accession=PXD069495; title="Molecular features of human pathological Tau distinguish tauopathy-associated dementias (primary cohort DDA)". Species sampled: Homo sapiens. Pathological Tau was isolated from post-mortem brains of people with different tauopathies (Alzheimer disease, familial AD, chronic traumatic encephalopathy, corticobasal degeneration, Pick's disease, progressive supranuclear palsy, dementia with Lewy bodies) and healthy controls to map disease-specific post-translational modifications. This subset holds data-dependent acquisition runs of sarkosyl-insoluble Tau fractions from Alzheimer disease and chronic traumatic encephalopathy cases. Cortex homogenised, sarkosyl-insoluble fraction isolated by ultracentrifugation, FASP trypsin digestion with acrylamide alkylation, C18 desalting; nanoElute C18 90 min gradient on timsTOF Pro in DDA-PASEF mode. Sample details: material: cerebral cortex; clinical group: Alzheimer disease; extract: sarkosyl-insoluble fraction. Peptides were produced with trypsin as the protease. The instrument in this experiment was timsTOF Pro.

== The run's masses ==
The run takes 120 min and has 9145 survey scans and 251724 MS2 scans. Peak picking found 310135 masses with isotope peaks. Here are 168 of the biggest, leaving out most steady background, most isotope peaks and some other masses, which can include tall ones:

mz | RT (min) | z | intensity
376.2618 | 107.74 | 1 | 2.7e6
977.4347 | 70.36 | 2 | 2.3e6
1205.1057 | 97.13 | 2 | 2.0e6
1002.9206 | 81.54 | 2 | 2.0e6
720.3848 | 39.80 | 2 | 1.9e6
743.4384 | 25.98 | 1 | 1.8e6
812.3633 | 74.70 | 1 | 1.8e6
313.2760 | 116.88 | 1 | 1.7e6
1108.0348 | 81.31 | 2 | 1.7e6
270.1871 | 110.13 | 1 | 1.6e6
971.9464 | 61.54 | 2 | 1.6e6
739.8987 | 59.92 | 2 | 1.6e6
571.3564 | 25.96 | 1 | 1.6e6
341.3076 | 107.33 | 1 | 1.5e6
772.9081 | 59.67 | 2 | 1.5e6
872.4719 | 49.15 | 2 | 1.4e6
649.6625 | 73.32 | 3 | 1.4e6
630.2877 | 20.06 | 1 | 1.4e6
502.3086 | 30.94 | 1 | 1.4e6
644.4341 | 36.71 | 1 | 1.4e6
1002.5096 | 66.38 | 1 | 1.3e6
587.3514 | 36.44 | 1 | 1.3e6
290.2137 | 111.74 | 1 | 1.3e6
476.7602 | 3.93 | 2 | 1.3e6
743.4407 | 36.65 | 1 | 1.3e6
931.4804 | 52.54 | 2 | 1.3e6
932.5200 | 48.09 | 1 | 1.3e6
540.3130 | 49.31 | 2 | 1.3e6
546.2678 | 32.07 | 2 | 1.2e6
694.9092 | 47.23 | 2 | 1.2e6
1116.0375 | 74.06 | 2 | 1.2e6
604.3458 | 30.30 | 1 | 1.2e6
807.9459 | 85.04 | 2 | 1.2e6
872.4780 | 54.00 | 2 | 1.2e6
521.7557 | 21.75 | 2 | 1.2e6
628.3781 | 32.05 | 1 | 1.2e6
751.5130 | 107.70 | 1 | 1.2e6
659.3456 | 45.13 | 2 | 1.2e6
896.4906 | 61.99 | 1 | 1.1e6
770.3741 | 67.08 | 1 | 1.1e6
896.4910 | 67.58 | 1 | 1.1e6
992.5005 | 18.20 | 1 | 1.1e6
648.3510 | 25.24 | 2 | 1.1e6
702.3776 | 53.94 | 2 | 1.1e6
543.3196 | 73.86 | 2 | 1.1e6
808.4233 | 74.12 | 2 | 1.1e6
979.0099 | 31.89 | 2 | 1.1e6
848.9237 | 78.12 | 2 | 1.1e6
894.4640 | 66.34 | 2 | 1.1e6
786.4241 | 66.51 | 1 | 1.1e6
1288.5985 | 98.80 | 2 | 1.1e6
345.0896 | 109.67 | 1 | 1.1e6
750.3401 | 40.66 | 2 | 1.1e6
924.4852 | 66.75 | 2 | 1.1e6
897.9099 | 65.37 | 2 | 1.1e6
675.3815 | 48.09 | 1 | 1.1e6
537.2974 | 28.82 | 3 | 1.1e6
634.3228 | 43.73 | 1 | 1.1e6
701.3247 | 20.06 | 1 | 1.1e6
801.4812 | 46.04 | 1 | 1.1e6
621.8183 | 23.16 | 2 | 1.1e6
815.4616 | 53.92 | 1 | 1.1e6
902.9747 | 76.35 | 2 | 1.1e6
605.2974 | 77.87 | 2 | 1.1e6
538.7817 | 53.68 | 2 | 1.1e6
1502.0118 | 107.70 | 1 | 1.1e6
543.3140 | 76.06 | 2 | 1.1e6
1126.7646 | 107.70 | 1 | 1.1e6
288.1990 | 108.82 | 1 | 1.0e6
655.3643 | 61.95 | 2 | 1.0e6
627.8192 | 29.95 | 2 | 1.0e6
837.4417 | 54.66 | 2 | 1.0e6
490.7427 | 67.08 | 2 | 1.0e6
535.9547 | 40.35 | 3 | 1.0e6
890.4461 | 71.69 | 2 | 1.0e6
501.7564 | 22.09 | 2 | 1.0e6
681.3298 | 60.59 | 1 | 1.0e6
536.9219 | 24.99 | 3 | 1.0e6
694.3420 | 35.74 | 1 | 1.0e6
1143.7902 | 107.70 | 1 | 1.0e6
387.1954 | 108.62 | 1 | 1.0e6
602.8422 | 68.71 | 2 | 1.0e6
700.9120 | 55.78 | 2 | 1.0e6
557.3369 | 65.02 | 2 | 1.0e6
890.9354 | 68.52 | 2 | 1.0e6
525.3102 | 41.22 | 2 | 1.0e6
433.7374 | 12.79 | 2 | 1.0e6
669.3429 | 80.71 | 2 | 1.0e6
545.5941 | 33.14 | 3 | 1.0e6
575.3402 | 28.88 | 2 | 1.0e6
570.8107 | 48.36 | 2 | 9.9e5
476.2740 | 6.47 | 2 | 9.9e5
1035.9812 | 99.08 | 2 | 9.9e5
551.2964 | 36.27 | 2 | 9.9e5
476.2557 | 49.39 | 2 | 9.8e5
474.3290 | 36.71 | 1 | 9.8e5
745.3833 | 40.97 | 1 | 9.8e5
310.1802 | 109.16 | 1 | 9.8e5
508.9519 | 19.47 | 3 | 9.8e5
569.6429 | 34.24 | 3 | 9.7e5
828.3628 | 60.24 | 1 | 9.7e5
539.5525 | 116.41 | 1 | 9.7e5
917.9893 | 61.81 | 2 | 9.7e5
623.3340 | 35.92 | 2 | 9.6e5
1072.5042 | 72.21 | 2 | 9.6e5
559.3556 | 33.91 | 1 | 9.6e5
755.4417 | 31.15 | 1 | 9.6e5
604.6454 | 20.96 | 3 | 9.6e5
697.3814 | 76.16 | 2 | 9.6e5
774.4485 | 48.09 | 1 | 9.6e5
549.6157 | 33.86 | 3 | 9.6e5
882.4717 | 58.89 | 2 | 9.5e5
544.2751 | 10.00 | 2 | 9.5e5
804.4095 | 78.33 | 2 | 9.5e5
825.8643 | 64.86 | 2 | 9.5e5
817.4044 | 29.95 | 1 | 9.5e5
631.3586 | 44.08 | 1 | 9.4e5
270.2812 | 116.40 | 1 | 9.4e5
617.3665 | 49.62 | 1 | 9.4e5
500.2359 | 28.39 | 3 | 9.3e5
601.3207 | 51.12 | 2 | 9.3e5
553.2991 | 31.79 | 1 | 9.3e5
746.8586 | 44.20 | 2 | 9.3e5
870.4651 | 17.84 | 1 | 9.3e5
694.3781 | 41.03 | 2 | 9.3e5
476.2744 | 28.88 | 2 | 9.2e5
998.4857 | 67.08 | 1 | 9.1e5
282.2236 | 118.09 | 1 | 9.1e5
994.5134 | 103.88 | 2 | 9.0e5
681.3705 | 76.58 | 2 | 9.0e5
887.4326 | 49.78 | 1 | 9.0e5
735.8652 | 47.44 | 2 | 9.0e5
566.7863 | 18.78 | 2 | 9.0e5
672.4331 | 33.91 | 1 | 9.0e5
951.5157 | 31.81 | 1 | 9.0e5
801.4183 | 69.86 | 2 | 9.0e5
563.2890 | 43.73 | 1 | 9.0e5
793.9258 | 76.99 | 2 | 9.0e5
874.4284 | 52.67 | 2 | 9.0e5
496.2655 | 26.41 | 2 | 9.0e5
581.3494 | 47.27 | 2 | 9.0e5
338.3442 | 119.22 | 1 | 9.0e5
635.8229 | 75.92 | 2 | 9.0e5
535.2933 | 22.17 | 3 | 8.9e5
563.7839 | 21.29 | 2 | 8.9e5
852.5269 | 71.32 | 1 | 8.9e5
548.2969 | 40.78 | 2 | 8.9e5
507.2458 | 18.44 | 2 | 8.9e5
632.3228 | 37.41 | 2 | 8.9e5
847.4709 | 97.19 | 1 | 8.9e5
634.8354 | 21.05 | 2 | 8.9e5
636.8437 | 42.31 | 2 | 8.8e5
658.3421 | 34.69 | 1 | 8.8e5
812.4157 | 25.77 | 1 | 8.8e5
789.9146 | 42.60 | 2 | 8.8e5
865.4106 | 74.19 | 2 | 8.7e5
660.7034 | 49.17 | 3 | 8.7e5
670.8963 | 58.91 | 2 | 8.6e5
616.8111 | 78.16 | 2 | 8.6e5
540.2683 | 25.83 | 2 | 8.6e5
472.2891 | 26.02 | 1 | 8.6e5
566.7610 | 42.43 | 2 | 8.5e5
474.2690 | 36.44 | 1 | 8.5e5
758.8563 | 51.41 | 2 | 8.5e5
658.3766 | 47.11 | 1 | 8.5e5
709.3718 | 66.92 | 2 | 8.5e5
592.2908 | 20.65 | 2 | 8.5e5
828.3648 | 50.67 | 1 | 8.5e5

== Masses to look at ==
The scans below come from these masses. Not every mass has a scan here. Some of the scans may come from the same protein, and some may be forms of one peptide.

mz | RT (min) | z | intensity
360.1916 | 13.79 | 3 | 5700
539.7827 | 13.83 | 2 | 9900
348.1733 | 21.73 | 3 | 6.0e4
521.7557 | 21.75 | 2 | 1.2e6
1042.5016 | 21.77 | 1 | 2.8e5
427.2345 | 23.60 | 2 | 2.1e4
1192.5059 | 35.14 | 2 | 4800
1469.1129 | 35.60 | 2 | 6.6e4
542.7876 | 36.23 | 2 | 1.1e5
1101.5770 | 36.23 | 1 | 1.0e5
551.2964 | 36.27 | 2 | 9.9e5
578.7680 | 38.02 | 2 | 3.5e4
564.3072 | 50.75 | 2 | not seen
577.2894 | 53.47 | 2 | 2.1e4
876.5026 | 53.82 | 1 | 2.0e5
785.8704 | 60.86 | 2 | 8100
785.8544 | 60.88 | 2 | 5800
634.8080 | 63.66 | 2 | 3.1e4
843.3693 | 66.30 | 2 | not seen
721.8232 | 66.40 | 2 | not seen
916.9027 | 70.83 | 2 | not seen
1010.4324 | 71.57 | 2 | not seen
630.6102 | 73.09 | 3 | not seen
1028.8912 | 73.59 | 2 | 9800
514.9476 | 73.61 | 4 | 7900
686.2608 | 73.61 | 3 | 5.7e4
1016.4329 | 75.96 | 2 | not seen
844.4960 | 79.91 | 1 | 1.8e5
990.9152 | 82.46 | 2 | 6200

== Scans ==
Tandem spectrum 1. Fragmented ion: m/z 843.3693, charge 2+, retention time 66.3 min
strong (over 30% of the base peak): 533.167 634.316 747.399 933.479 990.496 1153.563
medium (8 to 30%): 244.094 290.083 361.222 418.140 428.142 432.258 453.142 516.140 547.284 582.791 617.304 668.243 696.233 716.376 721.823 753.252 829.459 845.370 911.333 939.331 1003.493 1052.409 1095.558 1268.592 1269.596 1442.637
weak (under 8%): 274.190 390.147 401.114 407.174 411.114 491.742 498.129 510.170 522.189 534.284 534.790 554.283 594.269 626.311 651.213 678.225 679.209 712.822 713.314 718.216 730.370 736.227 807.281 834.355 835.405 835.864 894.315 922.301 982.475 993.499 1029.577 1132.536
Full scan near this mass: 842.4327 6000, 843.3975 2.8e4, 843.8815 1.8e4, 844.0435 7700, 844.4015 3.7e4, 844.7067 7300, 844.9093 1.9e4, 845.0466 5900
Possible identities: {"DQC[+71.0371]DYGWLSDASVR": "99%"}
Protein: Versican core protein (VCAN, P13611)
Assigned peaks: 634.316 y6 | 747.399 y7 | 990.496 y9 | 933.479 y8 | 533.167 b4 | 1153.563 y10 | 1269.596 y11 isotope | 547.284 y5 | 1442.637 y12 | 1268.592 y11 | 696.233 b5 | 432.258 y4 | 418.140 b3 | 939.331 b7 | 721.823 y12++ | 753.252 b6 | 244.094 b2 | 516.140 b4-NH3 | 453.142 internal C[+71.0371]DY | 361.222 y3 | 1052.409 b8 | 290.083 internal C[+71.0371]D | 911.333 a7 | 401.114 b3-NH3 | 678.225 b5-H2O | 922.301 b7-NH3 | 712.822 y12-H2O++ | 713.314 y12-NH3++ | 390.147 a3 | 736.227 b6-NH3 | 730.370 y7-NH3 | 834.355 prec-H2O++ | 679.209 b5-NH3 | 274.190 y2 | 407.174 internal YGW

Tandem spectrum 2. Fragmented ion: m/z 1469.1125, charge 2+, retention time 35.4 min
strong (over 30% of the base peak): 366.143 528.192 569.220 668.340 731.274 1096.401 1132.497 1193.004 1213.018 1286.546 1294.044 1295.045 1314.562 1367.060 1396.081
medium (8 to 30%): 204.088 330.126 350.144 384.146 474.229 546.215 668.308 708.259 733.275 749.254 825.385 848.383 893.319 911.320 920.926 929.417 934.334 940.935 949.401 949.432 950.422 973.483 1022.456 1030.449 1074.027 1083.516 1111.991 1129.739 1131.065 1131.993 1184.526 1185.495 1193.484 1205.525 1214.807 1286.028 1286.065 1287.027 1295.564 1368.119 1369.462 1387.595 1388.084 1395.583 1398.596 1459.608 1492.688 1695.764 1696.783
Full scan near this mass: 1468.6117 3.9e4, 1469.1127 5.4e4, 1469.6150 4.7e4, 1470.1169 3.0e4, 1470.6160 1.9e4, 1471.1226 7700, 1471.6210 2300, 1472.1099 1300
Possible identities: {"FENQTGFPPPDSR with an N-glycan of about 1445 Da, composition not settled, taking the precursor as the M+1 isotope peak": "90%"}
Protein: Versican core protein (VCAN, P13611)
Assigned peaks: 668.340 y6 | 366.143 ox HexHexNAc | 528.192 ox Hex2HexNAc | 204.088 ox HexNAc | 1030.449 Y3++ | 949.432 Y2++ | 1022.456 Y2+Fuc++ | 973.483 y9 | 920.926 Y1+Fuc++ | 474.229 y4 | 1083.516 y10-H2O

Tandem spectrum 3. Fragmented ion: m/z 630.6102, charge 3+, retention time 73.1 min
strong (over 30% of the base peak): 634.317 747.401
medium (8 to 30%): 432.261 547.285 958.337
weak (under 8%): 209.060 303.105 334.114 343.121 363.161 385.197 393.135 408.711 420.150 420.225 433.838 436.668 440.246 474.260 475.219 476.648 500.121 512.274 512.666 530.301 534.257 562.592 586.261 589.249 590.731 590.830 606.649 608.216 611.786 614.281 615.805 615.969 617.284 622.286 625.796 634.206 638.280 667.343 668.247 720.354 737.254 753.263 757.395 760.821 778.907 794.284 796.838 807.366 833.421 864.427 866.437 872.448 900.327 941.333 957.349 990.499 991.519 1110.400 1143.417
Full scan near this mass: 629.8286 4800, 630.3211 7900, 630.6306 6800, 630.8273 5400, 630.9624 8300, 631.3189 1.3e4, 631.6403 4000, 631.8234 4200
Against scan 1, the neutral mass is about 204.08 Da heavier. Shared peaks include that scan's y4, y5, y6, y7 and y9. Shifted by that mass: scan 1's b4 to 737.254 (b6 here), b5 to 900.327 (b7 here), b6 to 957.349 (b8 here), b7 to 1143.417 (b9 here).
Possible identities: {"GFDQC[+71.0371]DYGWLSDASVR": "90%"}
Protein: Versican core protein (VCAN, P13611)
Assigned peaks: 634.317 y6 | 747.401 y7 | 432.261 y4 | 547.285 y5 | 1143.417 b9 | 737.254 b6 | 990.499 y9 | 957.349 b8 | 900.327 b7 | 617.284 y6-NH3 | 625.796 y11-H2O++

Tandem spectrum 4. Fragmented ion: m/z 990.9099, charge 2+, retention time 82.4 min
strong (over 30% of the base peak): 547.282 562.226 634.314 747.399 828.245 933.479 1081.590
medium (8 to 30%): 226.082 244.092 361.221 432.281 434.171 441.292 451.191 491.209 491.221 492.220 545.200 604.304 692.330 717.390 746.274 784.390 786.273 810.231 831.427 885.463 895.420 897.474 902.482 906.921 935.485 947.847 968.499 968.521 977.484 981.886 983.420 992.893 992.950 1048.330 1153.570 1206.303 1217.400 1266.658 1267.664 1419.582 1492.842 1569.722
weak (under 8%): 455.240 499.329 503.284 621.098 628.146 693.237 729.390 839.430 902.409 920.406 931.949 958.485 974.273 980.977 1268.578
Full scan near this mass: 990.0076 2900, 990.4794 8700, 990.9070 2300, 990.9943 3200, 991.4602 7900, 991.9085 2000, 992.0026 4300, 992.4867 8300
Relative to scan 3, this peptide measures about 91.00 Da heavier. The peaks in common include scan 3's y5, y6 and y7. Shifted by that mass: scan 3's b6 to 828.245 (b7 here), b8 to 1048.330 (b9 here).
Possible identities: {"NGFDQC[+47.9847]DYGWLSDASVR": "90%"}
Protein: Versican core protein (VCAN, P13611)
Assigned peaks: 634.314 y6 | 747.399 y7 | 828.245 b7 | 547.282 y5 | 933.479 y8 | 562.226 b5 | 1153.570 y10 | 545.200 b5-NH3 | 1048.330 b9 | 434.171 b4 | 361.221 y3 | 1419.582 y12 | 244.092 internal DQ | 810.231 b7-H2O | 729.390 y7-H2O | 974.273 b8-NH3 | 1268.578 y11

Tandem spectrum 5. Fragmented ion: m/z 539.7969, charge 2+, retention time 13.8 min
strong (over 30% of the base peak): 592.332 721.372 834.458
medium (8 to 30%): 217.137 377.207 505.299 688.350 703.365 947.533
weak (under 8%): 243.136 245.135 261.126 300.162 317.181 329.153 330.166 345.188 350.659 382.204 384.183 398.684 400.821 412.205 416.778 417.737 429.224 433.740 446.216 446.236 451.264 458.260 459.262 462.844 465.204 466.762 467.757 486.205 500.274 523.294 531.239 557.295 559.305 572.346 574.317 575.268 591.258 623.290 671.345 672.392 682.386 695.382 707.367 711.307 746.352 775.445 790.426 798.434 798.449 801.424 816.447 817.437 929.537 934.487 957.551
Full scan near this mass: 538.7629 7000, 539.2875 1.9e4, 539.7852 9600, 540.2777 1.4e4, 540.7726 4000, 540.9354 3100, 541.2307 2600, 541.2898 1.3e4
Possible identities: {"MILESKTEK": "99%"}
Protein: Versican core protein (VCAN, P13611)
Assigned peaks: 834.458 y7 | 721.372 y6 | 592.332 y5 | 703.365 y6-H2O | 377.207 y3 | 947.533 y8 | 217.137 a2 | 505.299 y4 | 458.260 internal LESK | 417.737 y7++ | 816.447 y7-H2O | 817.437 y7-NH3 | 574.317 y5-H2O | 317.181 internal SKT | 929.537 y8-H2O | 245.135 b2 | 243.136 internal LE | 330.166 internal LES

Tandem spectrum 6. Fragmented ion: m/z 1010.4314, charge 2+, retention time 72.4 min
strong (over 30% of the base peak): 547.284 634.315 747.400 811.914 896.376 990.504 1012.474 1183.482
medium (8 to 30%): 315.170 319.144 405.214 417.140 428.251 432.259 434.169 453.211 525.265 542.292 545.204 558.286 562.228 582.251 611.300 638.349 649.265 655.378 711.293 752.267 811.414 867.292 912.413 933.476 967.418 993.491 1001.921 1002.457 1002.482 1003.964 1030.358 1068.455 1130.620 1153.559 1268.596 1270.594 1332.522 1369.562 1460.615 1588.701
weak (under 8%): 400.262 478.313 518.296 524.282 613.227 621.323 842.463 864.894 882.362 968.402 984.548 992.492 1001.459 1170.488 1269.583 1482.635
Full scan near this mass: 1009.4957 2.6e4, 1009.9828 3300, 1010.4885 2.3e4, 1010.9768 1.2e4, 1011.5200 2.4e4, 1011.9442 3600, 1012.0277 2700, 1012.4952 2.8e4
Possible identities: no reliable match

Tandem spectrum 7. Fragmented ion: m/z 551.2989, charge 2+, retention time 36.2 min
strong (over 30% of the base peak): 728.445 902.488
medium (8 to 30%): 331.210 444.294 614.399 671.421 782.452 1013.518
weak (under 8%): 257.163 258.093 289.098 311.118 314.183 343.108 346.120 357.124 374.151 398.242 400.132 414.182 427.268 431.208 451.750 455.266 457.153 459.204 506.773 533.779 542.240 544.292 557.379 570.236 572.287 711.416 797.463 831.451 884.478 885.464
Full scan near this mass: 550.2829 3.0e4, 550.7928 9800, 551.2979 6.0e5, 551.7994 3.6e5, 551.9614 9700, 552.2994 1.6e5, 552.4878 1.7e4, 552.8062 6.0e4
Possible identities: {"AQC[+71.0371]GGGLLGVR": "99%"}
Protein: Versican core protein (VCAN, P13611)
Assigned peaks: 902.488 y9 | 728.445 y8 | 671.421 y7 | 444.294 y4 | 331.210 y3 | 1013.518 y10-NH3 | 614.399 y6 | 557.379 y5 | 427.268 y4-NH3 | 885.464 y9-NH3 | 374.151 b3 | 451.750 y9++ | 314.183 y3-NH3 | 346.120 internal C[+71.0371]GGG | 711.416 y8-NH3 | 257.163 y2-NH3 | 289.098 internal C[+71.0371]GG | 357.124 b3-NH3

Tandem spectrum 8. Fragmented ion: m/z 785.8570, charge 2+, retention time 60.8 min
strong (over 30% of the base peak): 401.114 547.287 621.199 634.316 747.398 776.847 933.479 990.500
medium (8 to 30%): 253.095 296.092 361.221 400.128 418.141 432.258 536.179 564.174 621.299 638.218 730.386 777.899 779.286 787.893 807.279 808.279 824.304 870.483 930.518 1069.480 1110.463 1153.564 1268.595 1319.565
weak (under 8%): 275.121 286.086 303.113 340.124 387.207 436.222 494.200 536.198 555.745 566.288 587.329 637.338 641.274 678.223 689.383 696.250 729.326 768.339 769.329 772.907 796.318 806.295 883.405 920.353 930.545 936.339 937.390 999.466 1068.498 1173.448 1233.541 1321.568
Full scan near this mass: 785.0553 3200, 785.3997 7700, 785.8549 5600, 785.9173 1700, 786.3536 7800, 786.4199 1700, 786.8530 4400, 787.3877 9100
Compared with scan 1, the neutral mass is about 115.02 Da lighter. Shared peaks include that scan's y4, y5, y6, y7, y8, y9, y10 and y11. Moved by the same mass: that scan's b3 to 303.113 (b2 here), b4 to 418.141 (b3 here), b6 to 638.218 (b5 here), b7 to 824.304 (b6 here), b8 to 937.390 (b7 here).
Possible identities: {"QC[+71.0371]DYGWLSDASVR": "99%"}
Protein: Versican core protein (VCAN, P13611)
Assigned peaks: 747.398 y7 | 776.847 prec-H2O++ | 634.316 y6 | 990.500 y9 | 621.199 b5-NH3 | 401.114 b3-NH3 | 933.479 y8 | 547.287 y5 | 1268.595 y11 | 564.174 b4-NH3 | 1153.564 y10 | 432.258 y4 | 361.221 y3 | 807.279 b6-NH3 | 418.141 b3 | 824.304 b6 | 400.128 b3-H2O | 638.218 b5 | 387.207 internal WLS | 286.086 b2-NH3 | 920.353 b7-NH3 | 275.121 a2 | 937.390 b7 | 303.113 b2 | 806.295 b6-H2O

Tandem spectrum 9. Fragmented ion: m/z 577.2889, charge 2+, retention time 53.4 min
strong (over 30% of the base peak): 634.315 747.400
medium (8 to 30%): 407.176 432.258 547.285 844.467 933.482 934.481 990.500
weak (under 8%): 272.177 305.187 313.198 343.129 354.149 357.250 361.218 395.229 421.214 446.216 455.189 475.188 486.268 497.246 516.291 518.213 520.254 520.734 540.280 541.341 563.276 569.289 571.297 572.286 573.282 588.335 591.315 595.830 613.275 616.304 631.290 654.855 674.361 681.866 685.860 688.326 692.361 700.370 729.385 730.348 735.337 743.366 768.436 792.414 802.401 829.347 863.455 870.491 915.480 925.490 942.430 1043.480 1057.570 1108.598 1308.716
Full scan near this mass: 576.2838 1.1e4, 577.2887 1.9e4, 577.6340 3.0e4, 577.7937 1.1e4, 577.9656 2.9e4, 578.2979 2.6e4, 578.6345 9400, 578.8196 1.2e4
Relative to scan 8, the neutral mass is about 417.14 Da lighter. Shared peaks include scan 8's y3, y4, y5, y6, y7, y8 and y9. Shifted by that mass: that scan's b6 to 407.176 (b3 here), b7 to 520.254 (b4 here).
Possible identities: {"YGWLSDASVR": "99%"}
Protein: Versican core protein (VCAN, P13611)
Assigned peaks: 634.315 y6 | 747.400 y7 | 990.500 y9 | 432.258 y4 | 547.285 y5 | 407.176 b3 | 933.482 y8 | 520.254 b4 | 729.385 y7-H2O | 616.304 y6-H2O | 361.218 y3 | 915.480 y8-H2O

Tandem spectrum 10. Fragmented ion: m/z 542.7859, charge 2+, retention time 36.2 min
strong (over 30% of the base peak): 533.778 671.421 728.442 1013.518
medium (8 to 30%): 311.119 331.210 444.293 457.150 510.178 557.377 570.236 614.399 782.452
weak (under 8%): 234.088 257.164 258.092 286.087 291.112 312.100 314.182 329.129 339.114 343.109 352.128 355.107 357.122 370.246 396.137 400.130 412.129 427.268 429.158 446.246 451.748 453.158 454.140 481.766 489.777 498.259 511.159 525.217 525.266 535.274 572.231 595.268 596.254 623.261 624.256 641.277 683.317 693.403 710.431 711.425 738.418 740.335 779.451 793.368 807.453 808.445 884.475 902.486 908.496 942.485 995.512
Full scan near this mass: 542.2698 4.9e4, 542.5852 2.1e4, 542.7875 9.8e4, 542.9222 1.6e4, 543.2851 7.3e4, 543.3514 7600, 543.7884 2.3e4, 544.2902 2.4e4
Compared with scan 7, the neutral mass is about 17.03 Da lighter. The peaks in common include that scan's y3, y4, y5, y6, y7, y8, y9 and y9++. Moved by the same mass: that scan's b3 to 357.122.
Possible identities: {"AQ[-17.0265]C[+71.0371]GGGLLGVR": "75%"}
Protein: Versican core protein (VCAN, P13611), if the peptide is right
Assigned peaks: 728.442 y8 | 1013.518 y10 | 533.778 prec-H2O++ | 671.421 y7 | 444.293 y4 | 614.399 y6 | 331.210 y3 | 557.377 y5 | 510.178 b6-H2O | 427.268 y4-NH3 | 400.130 internal Q[-17.0265]C[+71.0371]GG | 343.109 internal Q[-17.0265]C[+71.0371]G | 623.261 b7-H2O | 258.092 internal Q[-17.0265]C[+71.0371]-CO | 357.122 b3 | 902.486 y9 | 314.182 y3-NH3 | 453.158 b5-H2O | 396.137 b4-H2O | 339.114 b3-H2O | 329.129 a3 | 257.164 y2-NH3 | 286.087 internal Q[-17.0265]C[+71.0371] | 454.140 b5-NH3 | 451.748 y9++ | 511.159 b6-NH3 | 641.277 b7 | 793.368 b9-H2O

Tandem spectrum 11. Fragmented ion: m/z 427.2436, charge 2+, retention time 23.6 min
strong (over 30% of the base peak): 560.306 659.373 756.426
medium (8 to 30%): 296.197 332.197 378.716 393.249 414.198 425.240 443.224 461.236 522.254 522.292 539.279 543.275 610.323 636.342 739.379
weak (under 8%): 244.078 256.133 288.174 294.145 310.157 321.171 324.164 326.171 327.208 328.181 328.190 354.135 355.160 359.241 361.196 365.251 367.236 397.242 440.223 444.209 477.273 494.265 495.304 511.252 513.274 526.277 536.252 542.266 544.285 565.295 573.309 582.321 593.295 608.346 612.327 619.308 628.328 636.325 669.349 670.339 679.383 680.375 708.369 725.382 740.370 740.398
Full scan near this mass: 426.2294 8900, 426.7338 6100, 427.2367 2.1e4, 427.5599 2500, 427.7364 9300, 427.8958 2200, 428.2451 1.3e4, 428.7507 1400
Possible identities: {"PPVVENAK": "99%"}
Protein: Versican core protein (VCAN, P13611)
Assigned peaks: 560.306 y5 | 756.426 y7 | 659.373 y6 | 522.292 b5 | 425.240 internal PVVE | 332.197 y3 | 461.236 y4 | 539.279 internal PVVEN | 393.249 b4 | 378.716 y7++ | 610.323 internal PVVENA | 636.342 b6 | 414.198 internal VENA | 443.224 y4-H2O | 543.275 y5-NH3 | 296.197 internal PVV | 619.308 b6-NH3 | 444.209 y4-NH3 | 328.190 internal VVE

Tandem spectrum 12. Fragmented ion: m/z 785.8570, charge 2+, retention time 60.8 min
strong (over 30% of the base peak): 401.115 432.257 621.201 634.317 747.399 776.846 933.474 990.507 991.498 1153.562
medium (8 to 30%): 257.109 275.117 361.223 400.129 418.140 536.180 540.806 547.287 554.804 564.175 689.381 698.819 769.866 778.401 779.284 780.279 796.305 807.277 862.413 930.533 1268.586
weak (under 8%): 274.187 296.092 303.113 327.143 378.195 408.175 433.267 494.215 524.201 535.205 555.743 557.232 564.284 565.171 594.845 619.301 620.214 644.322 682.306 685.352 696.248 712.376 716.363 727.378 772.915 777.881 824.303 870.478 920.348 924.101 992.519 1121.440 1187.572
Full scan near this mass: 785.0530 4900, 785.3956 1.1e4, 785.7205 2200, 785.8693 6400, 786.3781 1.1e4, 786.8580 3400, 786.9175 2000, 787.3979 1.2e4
The same precursor as scan 8 and at about the same time. The peaks in common include that scan's y4, y5, y6, y7, y8, y9, y10 and y11.
Possible identities: {"QC[+71.0371]DYGWLSDASVR": "99%"}
Protein: Versican core protein (VCAN, P13611)
Assigned peaks: 747.399 y7 | 776.846 prec-H2O++ | 634.317 y6 | 621.201 b5-NH3 | 990.507 y9 | 401.115 b3-NH3 | 432.257 y4 | 1153.562 y10 | 933.474 y8 | 547.287 y5 | 418.140 b3 | 1268.586 y11 | 807.277 b6-NH3 | 361.223 y3 | 564.175 b4-NH3 | 400.129 b3-H2O | 796.305 a6 | 275.117 a2 | 620.214 b5-H2O | 1121.440 b9-H2O | 303.113 b2 | 920.348 b7-NH3 | 274.187 y2 | 824.303 b6

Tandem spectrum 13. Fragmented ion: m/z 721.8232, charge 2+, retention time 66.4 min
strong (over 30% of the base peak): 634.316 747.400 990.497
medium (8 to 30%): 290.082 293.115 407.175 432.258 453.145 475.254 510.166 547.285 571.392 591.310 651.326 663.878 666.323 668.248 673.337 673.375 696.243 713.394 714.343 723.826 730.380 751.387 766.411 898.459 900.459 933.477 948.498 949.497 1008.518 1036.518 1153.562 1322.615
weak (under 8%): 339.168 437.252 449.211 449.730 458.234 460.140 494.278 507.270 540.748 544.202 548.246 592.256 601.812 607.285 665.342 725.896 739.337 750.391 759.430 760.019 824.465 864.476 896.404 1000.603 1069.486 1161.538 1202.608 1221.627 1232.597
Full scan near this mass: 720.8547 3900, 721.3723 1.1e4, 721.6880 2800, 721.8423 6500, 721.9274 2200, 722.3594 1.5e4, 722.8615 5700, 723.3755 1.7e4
Against scan 8, the neutral mass is about 128.07 Da lighter. The peaks in common include scan 8's y4, y5, y6, y7, y8, y9 and y10. Shifted by that mass: that scan's b3 to 290.082 (b2 here), b6 to 696.243 (b5 here).
Possible identities: {"C[+71.0371]DYGWLSDASVR": "99%"}
Protein: Versican core protein (VCAN, P13611)
Assigned peaks: 747.400 y7 | 634.316 y6 | 990.497 y9 | 453.145 b3 | 933.477 y8 | 432.258 y4 | 547.285 y5 | 1153.562 y10 | 668.248 a5 | 407.175 internal YGW | 696.243 b5 | 510.166 b4 | 290.082 b2 | 730.380 y7-NH3 | 458.234 y8-H2O++

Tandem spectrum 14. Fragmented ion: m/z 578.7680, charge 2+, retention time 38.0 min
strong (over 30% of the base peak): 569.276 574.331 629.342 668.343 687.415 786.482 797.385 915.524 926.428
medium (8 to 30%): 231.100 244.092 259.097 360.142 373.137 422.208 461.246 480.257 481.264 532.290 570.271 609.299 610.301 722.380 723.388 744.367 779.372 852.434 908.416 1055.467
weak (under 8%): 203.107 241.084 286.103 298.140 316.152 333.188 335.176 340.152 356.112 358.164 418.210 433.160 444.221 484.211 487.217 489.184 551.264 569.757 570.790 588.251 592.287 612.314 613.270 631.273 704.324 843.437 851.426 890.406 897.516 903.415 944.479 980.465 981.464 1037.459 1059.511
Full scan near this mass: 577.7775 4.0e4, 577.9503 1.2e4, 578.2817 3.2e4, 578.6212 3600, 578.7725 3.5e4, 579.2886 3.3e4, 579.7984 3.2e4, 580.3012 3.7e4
Possible identities: {"TEEEVFSGMK": "99%"}
Protein: Versican core protein (VCAN, P13611)
Assigned peaks: 926.428 y8 | 569.276 y5 | 797.385 y7 | 668.343 y6 | 422.208 y4 | 908.416 y8-H2O | 779.372 y7-H2O | 360.142 b3 | 231.100 b2 | 1055.467 y9 | 489.184 b4 | 335.176 y3 | 1037.459 y9-H2O | 551.264 y5-H2O | 358.164 internal EEV | 569.757 prec-H2O++ | 340.152 internal EEV-H2O | 588.251 b5
Likely co-fragmented peptide: SSEEIESAFR/2 at m/z 577.77, with 433.160 b4 | 480.257 y4 | 609.299 y5 | 722.380 y6 | 851.426 y7 | 980.465 y8

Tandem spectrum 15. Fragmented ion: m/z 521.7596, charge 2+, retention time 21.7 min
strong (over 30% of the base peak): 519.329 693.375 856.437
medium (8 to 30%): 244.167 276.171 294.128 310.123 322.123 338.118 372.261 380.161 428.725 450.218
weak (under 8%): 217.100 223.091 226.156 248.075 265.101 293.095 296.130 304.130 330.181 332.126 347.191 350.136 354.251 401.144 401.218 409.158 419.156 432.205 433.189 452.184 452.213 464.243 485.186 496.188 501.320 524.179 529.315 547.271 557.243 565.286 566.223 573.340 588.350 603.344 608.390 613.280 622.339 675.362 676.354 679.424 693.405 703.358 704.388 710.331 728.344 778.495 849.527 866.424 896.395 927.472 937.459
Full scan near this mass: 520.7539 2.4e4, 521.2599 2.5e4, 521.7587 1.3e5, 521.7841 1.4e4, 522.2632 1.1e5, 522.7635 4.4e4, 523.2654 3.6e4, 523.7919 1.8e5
Possible identities: {"DAYC[+71.0371]FKPK": "99%"}
Protein: Versican core protein (VCAN, P13611)
Assigned peaks: 693.375 y5 | 856.437 y6 | 519.329 y4 | 372.261 y3 | 244.167 y2 | 294.128 internal C[+71.0371]F-CO | 322.123 internal C[+71.0371]F | 450.218 internal C[+71.0371]FK | 428.725 y6++ | 310.123 internal YC[+71.0371]-CO | 338.118 internal YC[+71.0371] | 276.171 internal FK | 485.186 internal YC[+71.0371]F | 676.354 y5-NH3 | 350.136 b3 | 613.280 internal YC[+71.0371]FK | 347.191 y5++ | 464.243 y7++ | 354.251 y3-H2O | 226.156 y2-H2O | 496.188 a4 | 927.472 y7 | 547.271 internal C[+71.0371]FKP | 501.320 y4-H2O | 896.395 b7 | 332.126 b3-H2O | 524.179 b4

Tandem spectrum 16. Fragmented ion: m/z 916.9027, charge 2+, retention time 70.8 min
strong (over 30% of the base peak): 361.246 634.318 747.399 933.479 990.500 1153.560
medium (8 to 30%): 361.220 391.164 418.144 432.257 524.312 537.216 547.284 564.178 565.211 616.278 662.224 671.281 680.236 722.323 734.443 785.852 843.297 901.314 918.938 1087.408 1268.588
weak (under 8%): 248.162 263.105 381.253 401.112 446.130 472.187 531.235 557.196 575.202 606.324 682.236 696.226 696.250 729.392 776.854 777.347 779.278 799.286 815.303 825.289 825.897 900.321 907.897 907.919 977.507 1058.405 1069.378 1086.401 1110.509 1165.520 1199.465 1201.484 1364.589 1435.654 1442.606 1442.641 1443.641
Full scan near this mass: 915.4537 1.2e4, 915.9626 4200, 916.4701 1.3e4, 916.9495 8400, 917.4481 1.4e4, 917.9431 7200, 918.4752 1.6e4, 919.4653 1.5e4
Against scan 3, the neutral mass is about 57.02 Da lighter. The peaks in common include scan 3's y4, y5, y6, y7 and y9. Moved by the same mass: scan 3's b6 to 680.236 (b5 here), b7 to 843.297 (b6 here), b8 to 900.321 (b7 here), b9 to 1086.401 (b8 here).
Possible identities: {"FDQC[+71.0371]DYGWLSDASVR": "99%"}
Protein: Versican core protein (VCAN, P13611)
Assigned peaks: 634.318 y6 | 747.399 y7 | 990.500 y9 | 933.479 y8 | 1153.560 y10 | 1268.588 y11 | 680.236 b5 | 565.211 b4 | 391.164 b3 | 547.284 y5 | 843.297 b6 | 432.257 y4 | 361.220 y3 | 785.852 y13++ | 662.224 b5-H2O | 537.216 a4 | 1087.408 b8 isotope | 776.854 y13-H2O++ | 1086.401 b8 | 900.321 b7 | 815.303 a6 | 729.392 y7-H2O | 1443.641 y12 isotope | 1442.641 y12 | 777.347 y13-NH3++ | 825.289 b6-H2O | 907.897 prec-H2O++ | 1058.405 a8 | 263.105 b2 | 1069.378 b8-NH3

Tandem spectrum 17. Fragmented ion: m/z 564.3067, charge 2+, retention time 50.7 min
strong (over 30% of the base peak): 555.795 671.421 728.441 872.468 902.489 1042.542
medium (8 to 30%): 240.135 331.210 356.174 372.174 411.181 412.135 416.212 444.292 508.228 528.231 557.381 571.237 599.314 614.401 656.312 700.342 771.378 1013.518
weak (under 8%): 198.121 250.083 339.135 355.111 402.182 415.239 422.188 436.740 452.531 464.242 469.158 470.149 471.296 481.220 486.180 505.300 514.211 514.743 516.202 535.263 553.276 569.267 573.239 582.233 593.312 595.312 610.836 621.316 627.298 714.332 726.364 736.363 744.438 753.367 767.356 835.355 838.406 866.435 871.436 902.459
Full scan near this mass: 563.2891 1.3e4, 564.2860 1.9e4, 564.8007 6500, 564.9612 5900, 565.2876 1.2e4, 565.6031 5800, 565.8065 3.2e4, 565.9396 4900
Relative to scan 7, the neutral mass is about 26.02 Da heavier. The peaks in common include scan 7's y3, y4, y5, y6, y7, y8 and y9.
Possible identities: {"[+26.0157]-AQC[+71.0371]GGGLLGVR": "90%"}
Protein: Versican core protein (VCAN, P13611)
Assigned peaks: 728.441 y8 | 902.489 y9 | 671.421 y7 | 555.795 prec-NH3++ | 372.174 a3 | 614.401 y6 | 444.292 y4 | 331.210 y3 | 557.381 y5 | 1013.518 y10-NH3 | 571.237 b6 | 514.211 b5 | 198.121 a2

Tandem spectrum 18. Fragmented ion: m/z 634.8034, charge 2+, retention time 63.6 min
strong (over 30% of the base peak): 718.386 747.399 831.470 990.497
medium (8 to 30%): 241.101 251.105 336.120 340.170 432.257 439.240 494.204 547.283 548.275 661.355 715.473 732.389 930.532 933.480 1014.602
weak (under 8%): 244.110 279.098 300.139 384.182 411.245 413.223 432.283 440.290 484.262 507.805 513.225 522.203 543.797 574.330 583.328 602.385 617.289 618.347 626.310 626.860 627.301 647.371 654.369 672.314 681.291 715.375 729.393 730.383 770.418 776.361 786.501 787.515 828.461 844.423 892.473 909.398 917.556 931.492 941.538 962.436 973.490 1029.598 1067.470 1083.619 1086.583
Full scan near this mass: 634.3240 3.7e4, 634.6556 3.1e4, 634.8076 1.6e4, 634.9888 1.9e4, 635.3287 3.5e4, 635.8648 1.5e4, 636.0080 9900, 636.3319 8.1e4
Against scan 9, the neutral mass is about 115.03 Da heavier. The peaks in common include scan 9's y4, y5, y7, y8 and y9. Moved by the same mass: that scan's b3 to 522.203 (b4 here).
Possible identities: {"DYGWLSDASVR": "99%"}
Protein: Versican core protein (VCAN, P13611)
Assigned peaks: 747.399 y7 | 990.497 y9 | 432.257 y4 | 933.480 y8 | 251.105 a2 | 547.283 y5 | 494.204 a4 | 336.120 b3 | 522.203 b4 | 729.393 y7-H2O | 279.098 b2 | 617.289 y6-NH3 | 244.110 internal GW

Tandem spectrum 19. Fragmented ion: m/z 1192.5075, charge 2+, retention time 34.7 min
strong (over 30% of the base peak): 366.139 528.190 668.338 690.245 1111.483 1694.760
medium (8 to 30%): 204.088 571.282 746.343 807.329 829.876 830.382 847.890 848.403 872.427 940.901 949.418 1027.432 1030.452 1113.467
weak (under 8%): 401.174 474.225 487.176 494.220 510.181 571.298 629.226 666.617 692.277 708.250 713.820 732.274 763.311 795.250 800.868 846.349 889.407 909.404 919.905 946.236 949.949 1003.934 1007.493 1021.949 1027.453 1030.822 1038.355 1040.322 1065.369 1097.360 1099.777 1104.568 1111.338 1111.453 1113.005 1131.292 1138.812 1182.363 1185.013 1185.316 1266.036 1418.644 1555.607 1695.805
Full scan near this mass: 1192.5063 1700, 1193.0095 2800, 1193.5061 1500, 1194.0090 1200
Possible identities: {"FEN[+892.3172]QTGFPPPDSR": "90%"}
Protein: Versican core protein (VCAN, P13611)
Assigned peaks: 668.338 y6 | 528.190 ox Hex2HexNAc | 366.139 ox HexHexNAc | 1111.483 Y4++ | 1694.760 Y1 | 847.890 Y1++ | 1030.452 Y3++ | 949.418 Y2++ | 204.088 ox HexNAc | 872.427 y8 | 746.343 Y0++ | 807.329 b7-NH3 | 571.282 y5 | 474.225 y4

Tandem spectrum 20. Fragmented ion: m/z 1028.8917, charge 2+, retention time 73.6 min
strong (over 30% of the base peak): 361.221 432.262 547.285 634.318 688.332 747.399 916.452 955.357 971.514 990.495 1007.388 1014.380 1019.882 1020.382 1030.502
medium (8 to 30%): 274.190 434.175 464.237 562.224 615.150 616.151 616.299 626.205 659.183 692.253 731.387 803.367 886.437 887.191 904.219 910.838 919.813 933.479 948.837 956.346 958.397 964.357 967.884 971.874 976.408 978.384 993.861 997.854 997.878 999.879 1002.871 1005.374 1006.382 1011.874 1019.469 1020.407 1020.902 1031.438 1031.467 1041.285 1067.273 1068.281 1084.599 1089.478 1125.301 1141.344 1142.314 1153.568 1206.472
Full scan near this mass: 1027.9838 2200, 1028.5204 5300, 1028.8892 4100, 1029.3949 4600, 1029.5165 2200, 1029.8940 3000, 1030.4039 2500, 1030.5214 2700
Relative to scan 4, this peptide measures about 75.96 Da heavier. Shared peaks include scan 4's b4, b5, y3, y5, y6, y7, y8 and y10. Shifted by that mass: scan 4's b7 to 904.219.
Possible identities: {"NGFDQC[+71.0371]DYGWLSDASVR, carrying an iron(III) ion in place of three protons (+52.911 Da) at an undetermined site": "90%"}
Protein: Versican core protein (VCAN, P13611)
Assigned peaks: 916.452 y8-NH3 | 1020.382 prec-NH3++ | 990.495 y9 | 747.399 y7 | 1019.882 prec-H2O++ | 547.285 y5 | 432.262 y4 | 634.318 y6 | 361.221 y3 | 274.190 y2 | 904.219 b7 | 1068.281 b8 isotope | 971.874 y16++ | 933.479 y8 | 562.224 b5 | 1067.273 b8 | 1153.568 y10 | 887.191 b7-NH3 | 434.175 b4 | 616.299 y6-H2O

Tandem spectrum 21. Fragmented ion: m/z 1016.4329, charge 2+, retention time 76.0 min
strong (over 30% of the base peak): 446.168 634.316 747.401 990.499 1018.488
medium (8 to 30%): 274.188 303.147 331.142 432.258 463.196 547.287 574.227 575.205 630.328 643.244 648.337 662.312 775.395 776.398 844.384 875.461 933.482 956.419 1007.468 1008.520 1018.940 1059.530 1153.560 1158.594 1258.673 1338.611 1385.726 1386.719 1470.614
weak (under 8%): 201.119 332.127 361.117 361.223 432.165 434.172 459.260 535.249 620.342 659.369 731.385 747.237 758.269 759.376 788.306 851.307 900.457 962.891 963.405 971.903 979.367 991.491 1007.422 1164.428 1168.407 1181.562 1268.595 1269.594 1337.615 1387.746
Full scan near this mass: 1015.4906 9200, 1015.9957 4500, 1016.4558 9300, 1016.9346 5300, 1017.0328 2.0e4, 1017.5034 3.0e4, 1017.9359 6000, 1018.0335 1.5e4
Compared with scan 20, this peptide measures about 24.92 Da lighter. Shared peaks include that scan's y3, y4, y5, y6, y7, y8, y9 and y10.
Possible identities: {"[+27.9949]-NGFDQC[+71.0371]DYGWLSDASVR": "80%"}
Protein: Versican core protein (VCAN, P13611), if the peptide is right
Assigned peaks: 634.316 y6 | 747.401 y7 | 990.499 y9 | 547.287 y5 | 432.258 y4 | 1153.560 y10 | 933.482 y8 | 274.188 y2 | 1007.422 prec-H2O++ | 361.223 y3 | 1269.594 y11 isotope | 1268.595 y11 | 747.237 b6-NH3

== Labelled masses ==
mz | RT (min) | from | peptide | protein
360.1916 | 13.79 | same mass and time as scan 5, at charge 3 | MILESKTEK | VCAN
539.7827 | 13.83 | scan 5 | MILESKTEK | VCAN
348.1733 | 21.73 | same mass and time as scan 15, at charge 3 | DAYC[+71.0371]FKPK | VCAN
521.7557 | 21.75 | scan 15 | DAYC[+71.0371]FKPK | VCAN
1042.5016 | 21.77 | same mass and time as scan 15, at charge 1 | DAYC[+71.0371]FKPK | VCAN
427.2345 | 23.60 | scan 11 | PPVVENAK | VCAN
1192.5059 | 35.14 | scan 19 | FEN[+892.3172]QTGFPPPDSR | VCAN
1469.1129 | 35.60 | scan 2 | FENQTGFPPPDSR plus an N-glycan near 1445 Da; its composition is open, taking the precursor as the M+1 isotope peak | VCAN
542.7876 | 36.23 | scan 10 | AQ[-17.0265]C[+71.0371]GGGLLGVR (uncertain) | VCAN, if the peptide is right
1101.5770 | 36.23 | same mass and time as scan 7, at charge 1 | AQC[+71.0371]GGGLLGVR | VCAN
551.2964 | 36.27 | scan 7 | AQC[+71.0371]GGGLLGVR | VCAN
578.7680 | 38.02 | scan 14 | TEEEVFSGMK | VCAN
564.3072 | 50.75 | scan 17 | [+26.0157]-AQC[+71.0371]GGGLLGVR | VCAN
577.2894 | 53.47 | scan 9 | YGWLSDASVR | VCAN
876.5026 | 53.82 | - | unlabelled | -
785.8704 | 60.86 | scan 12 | QC[+71.0371]DYGWLSDASVR | VCAN
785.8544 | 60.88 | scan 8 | QC[+71.0371]DYGWLSDASVR | VCAN
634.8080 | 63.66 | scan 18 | DYGWLSDASVR | VCAN
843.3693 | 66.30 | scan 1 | DQC[+71.0371]DYGWLSDASVR | VCAN
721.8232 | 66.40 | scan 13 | C[+71.0371]DYGWLSDASVR | VCAN
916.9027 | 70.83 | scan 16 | FDQC[+71.0371]DYGWLSDASVR | VCAN
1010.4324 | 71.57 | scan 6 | unlabelled | -
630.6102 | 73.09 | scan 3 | GFDQC[+71.0371]DYGWLSDASVR | VCAN
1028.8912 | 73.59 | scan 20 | NGFDQC[+71.0371]DYGWLSDASVR + an iron(III) ion in place of three protons (+52.911 Da) (site open) | VCAN
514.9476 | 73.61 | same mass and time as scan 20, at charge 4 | NGFDQC[+71.0371]DYGWLSDASVR + an iron(III) ion in place of three protons (+52.911 Da) (site open) | VCAN
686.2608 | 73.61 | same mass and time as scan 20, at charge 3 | NGFDQC[+71.0371]DYGWLSDASVR with an iron(III) ion in place of three protons (+52.911 Da); the site is not settled | VCAN
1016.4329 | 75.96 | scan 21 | [+27.9949]-NGFDQC[+71.0371]DYGWLSDASVR (uncertain) | VCAN, if the peptide is right
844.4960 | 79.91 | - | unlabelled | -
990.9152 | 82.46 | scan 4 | NGFDQC[+47.9847]DYGWLSDASVR | VCAN

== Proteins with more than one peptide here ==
- Scans 1, 2, 3, 4, 5, 7, 8, 9, 11, 12, 13, 14, 15, 16, 17, 18, 19 and 20: 14 peptides of Versican core protein (VCAN, P13611). These scans cover residues 289-305, 313-323, 328-340, 342-349, 525-533, 716-725 and 3299-3306 of its 3396 residues. Scans 10 and 21 may belong here too.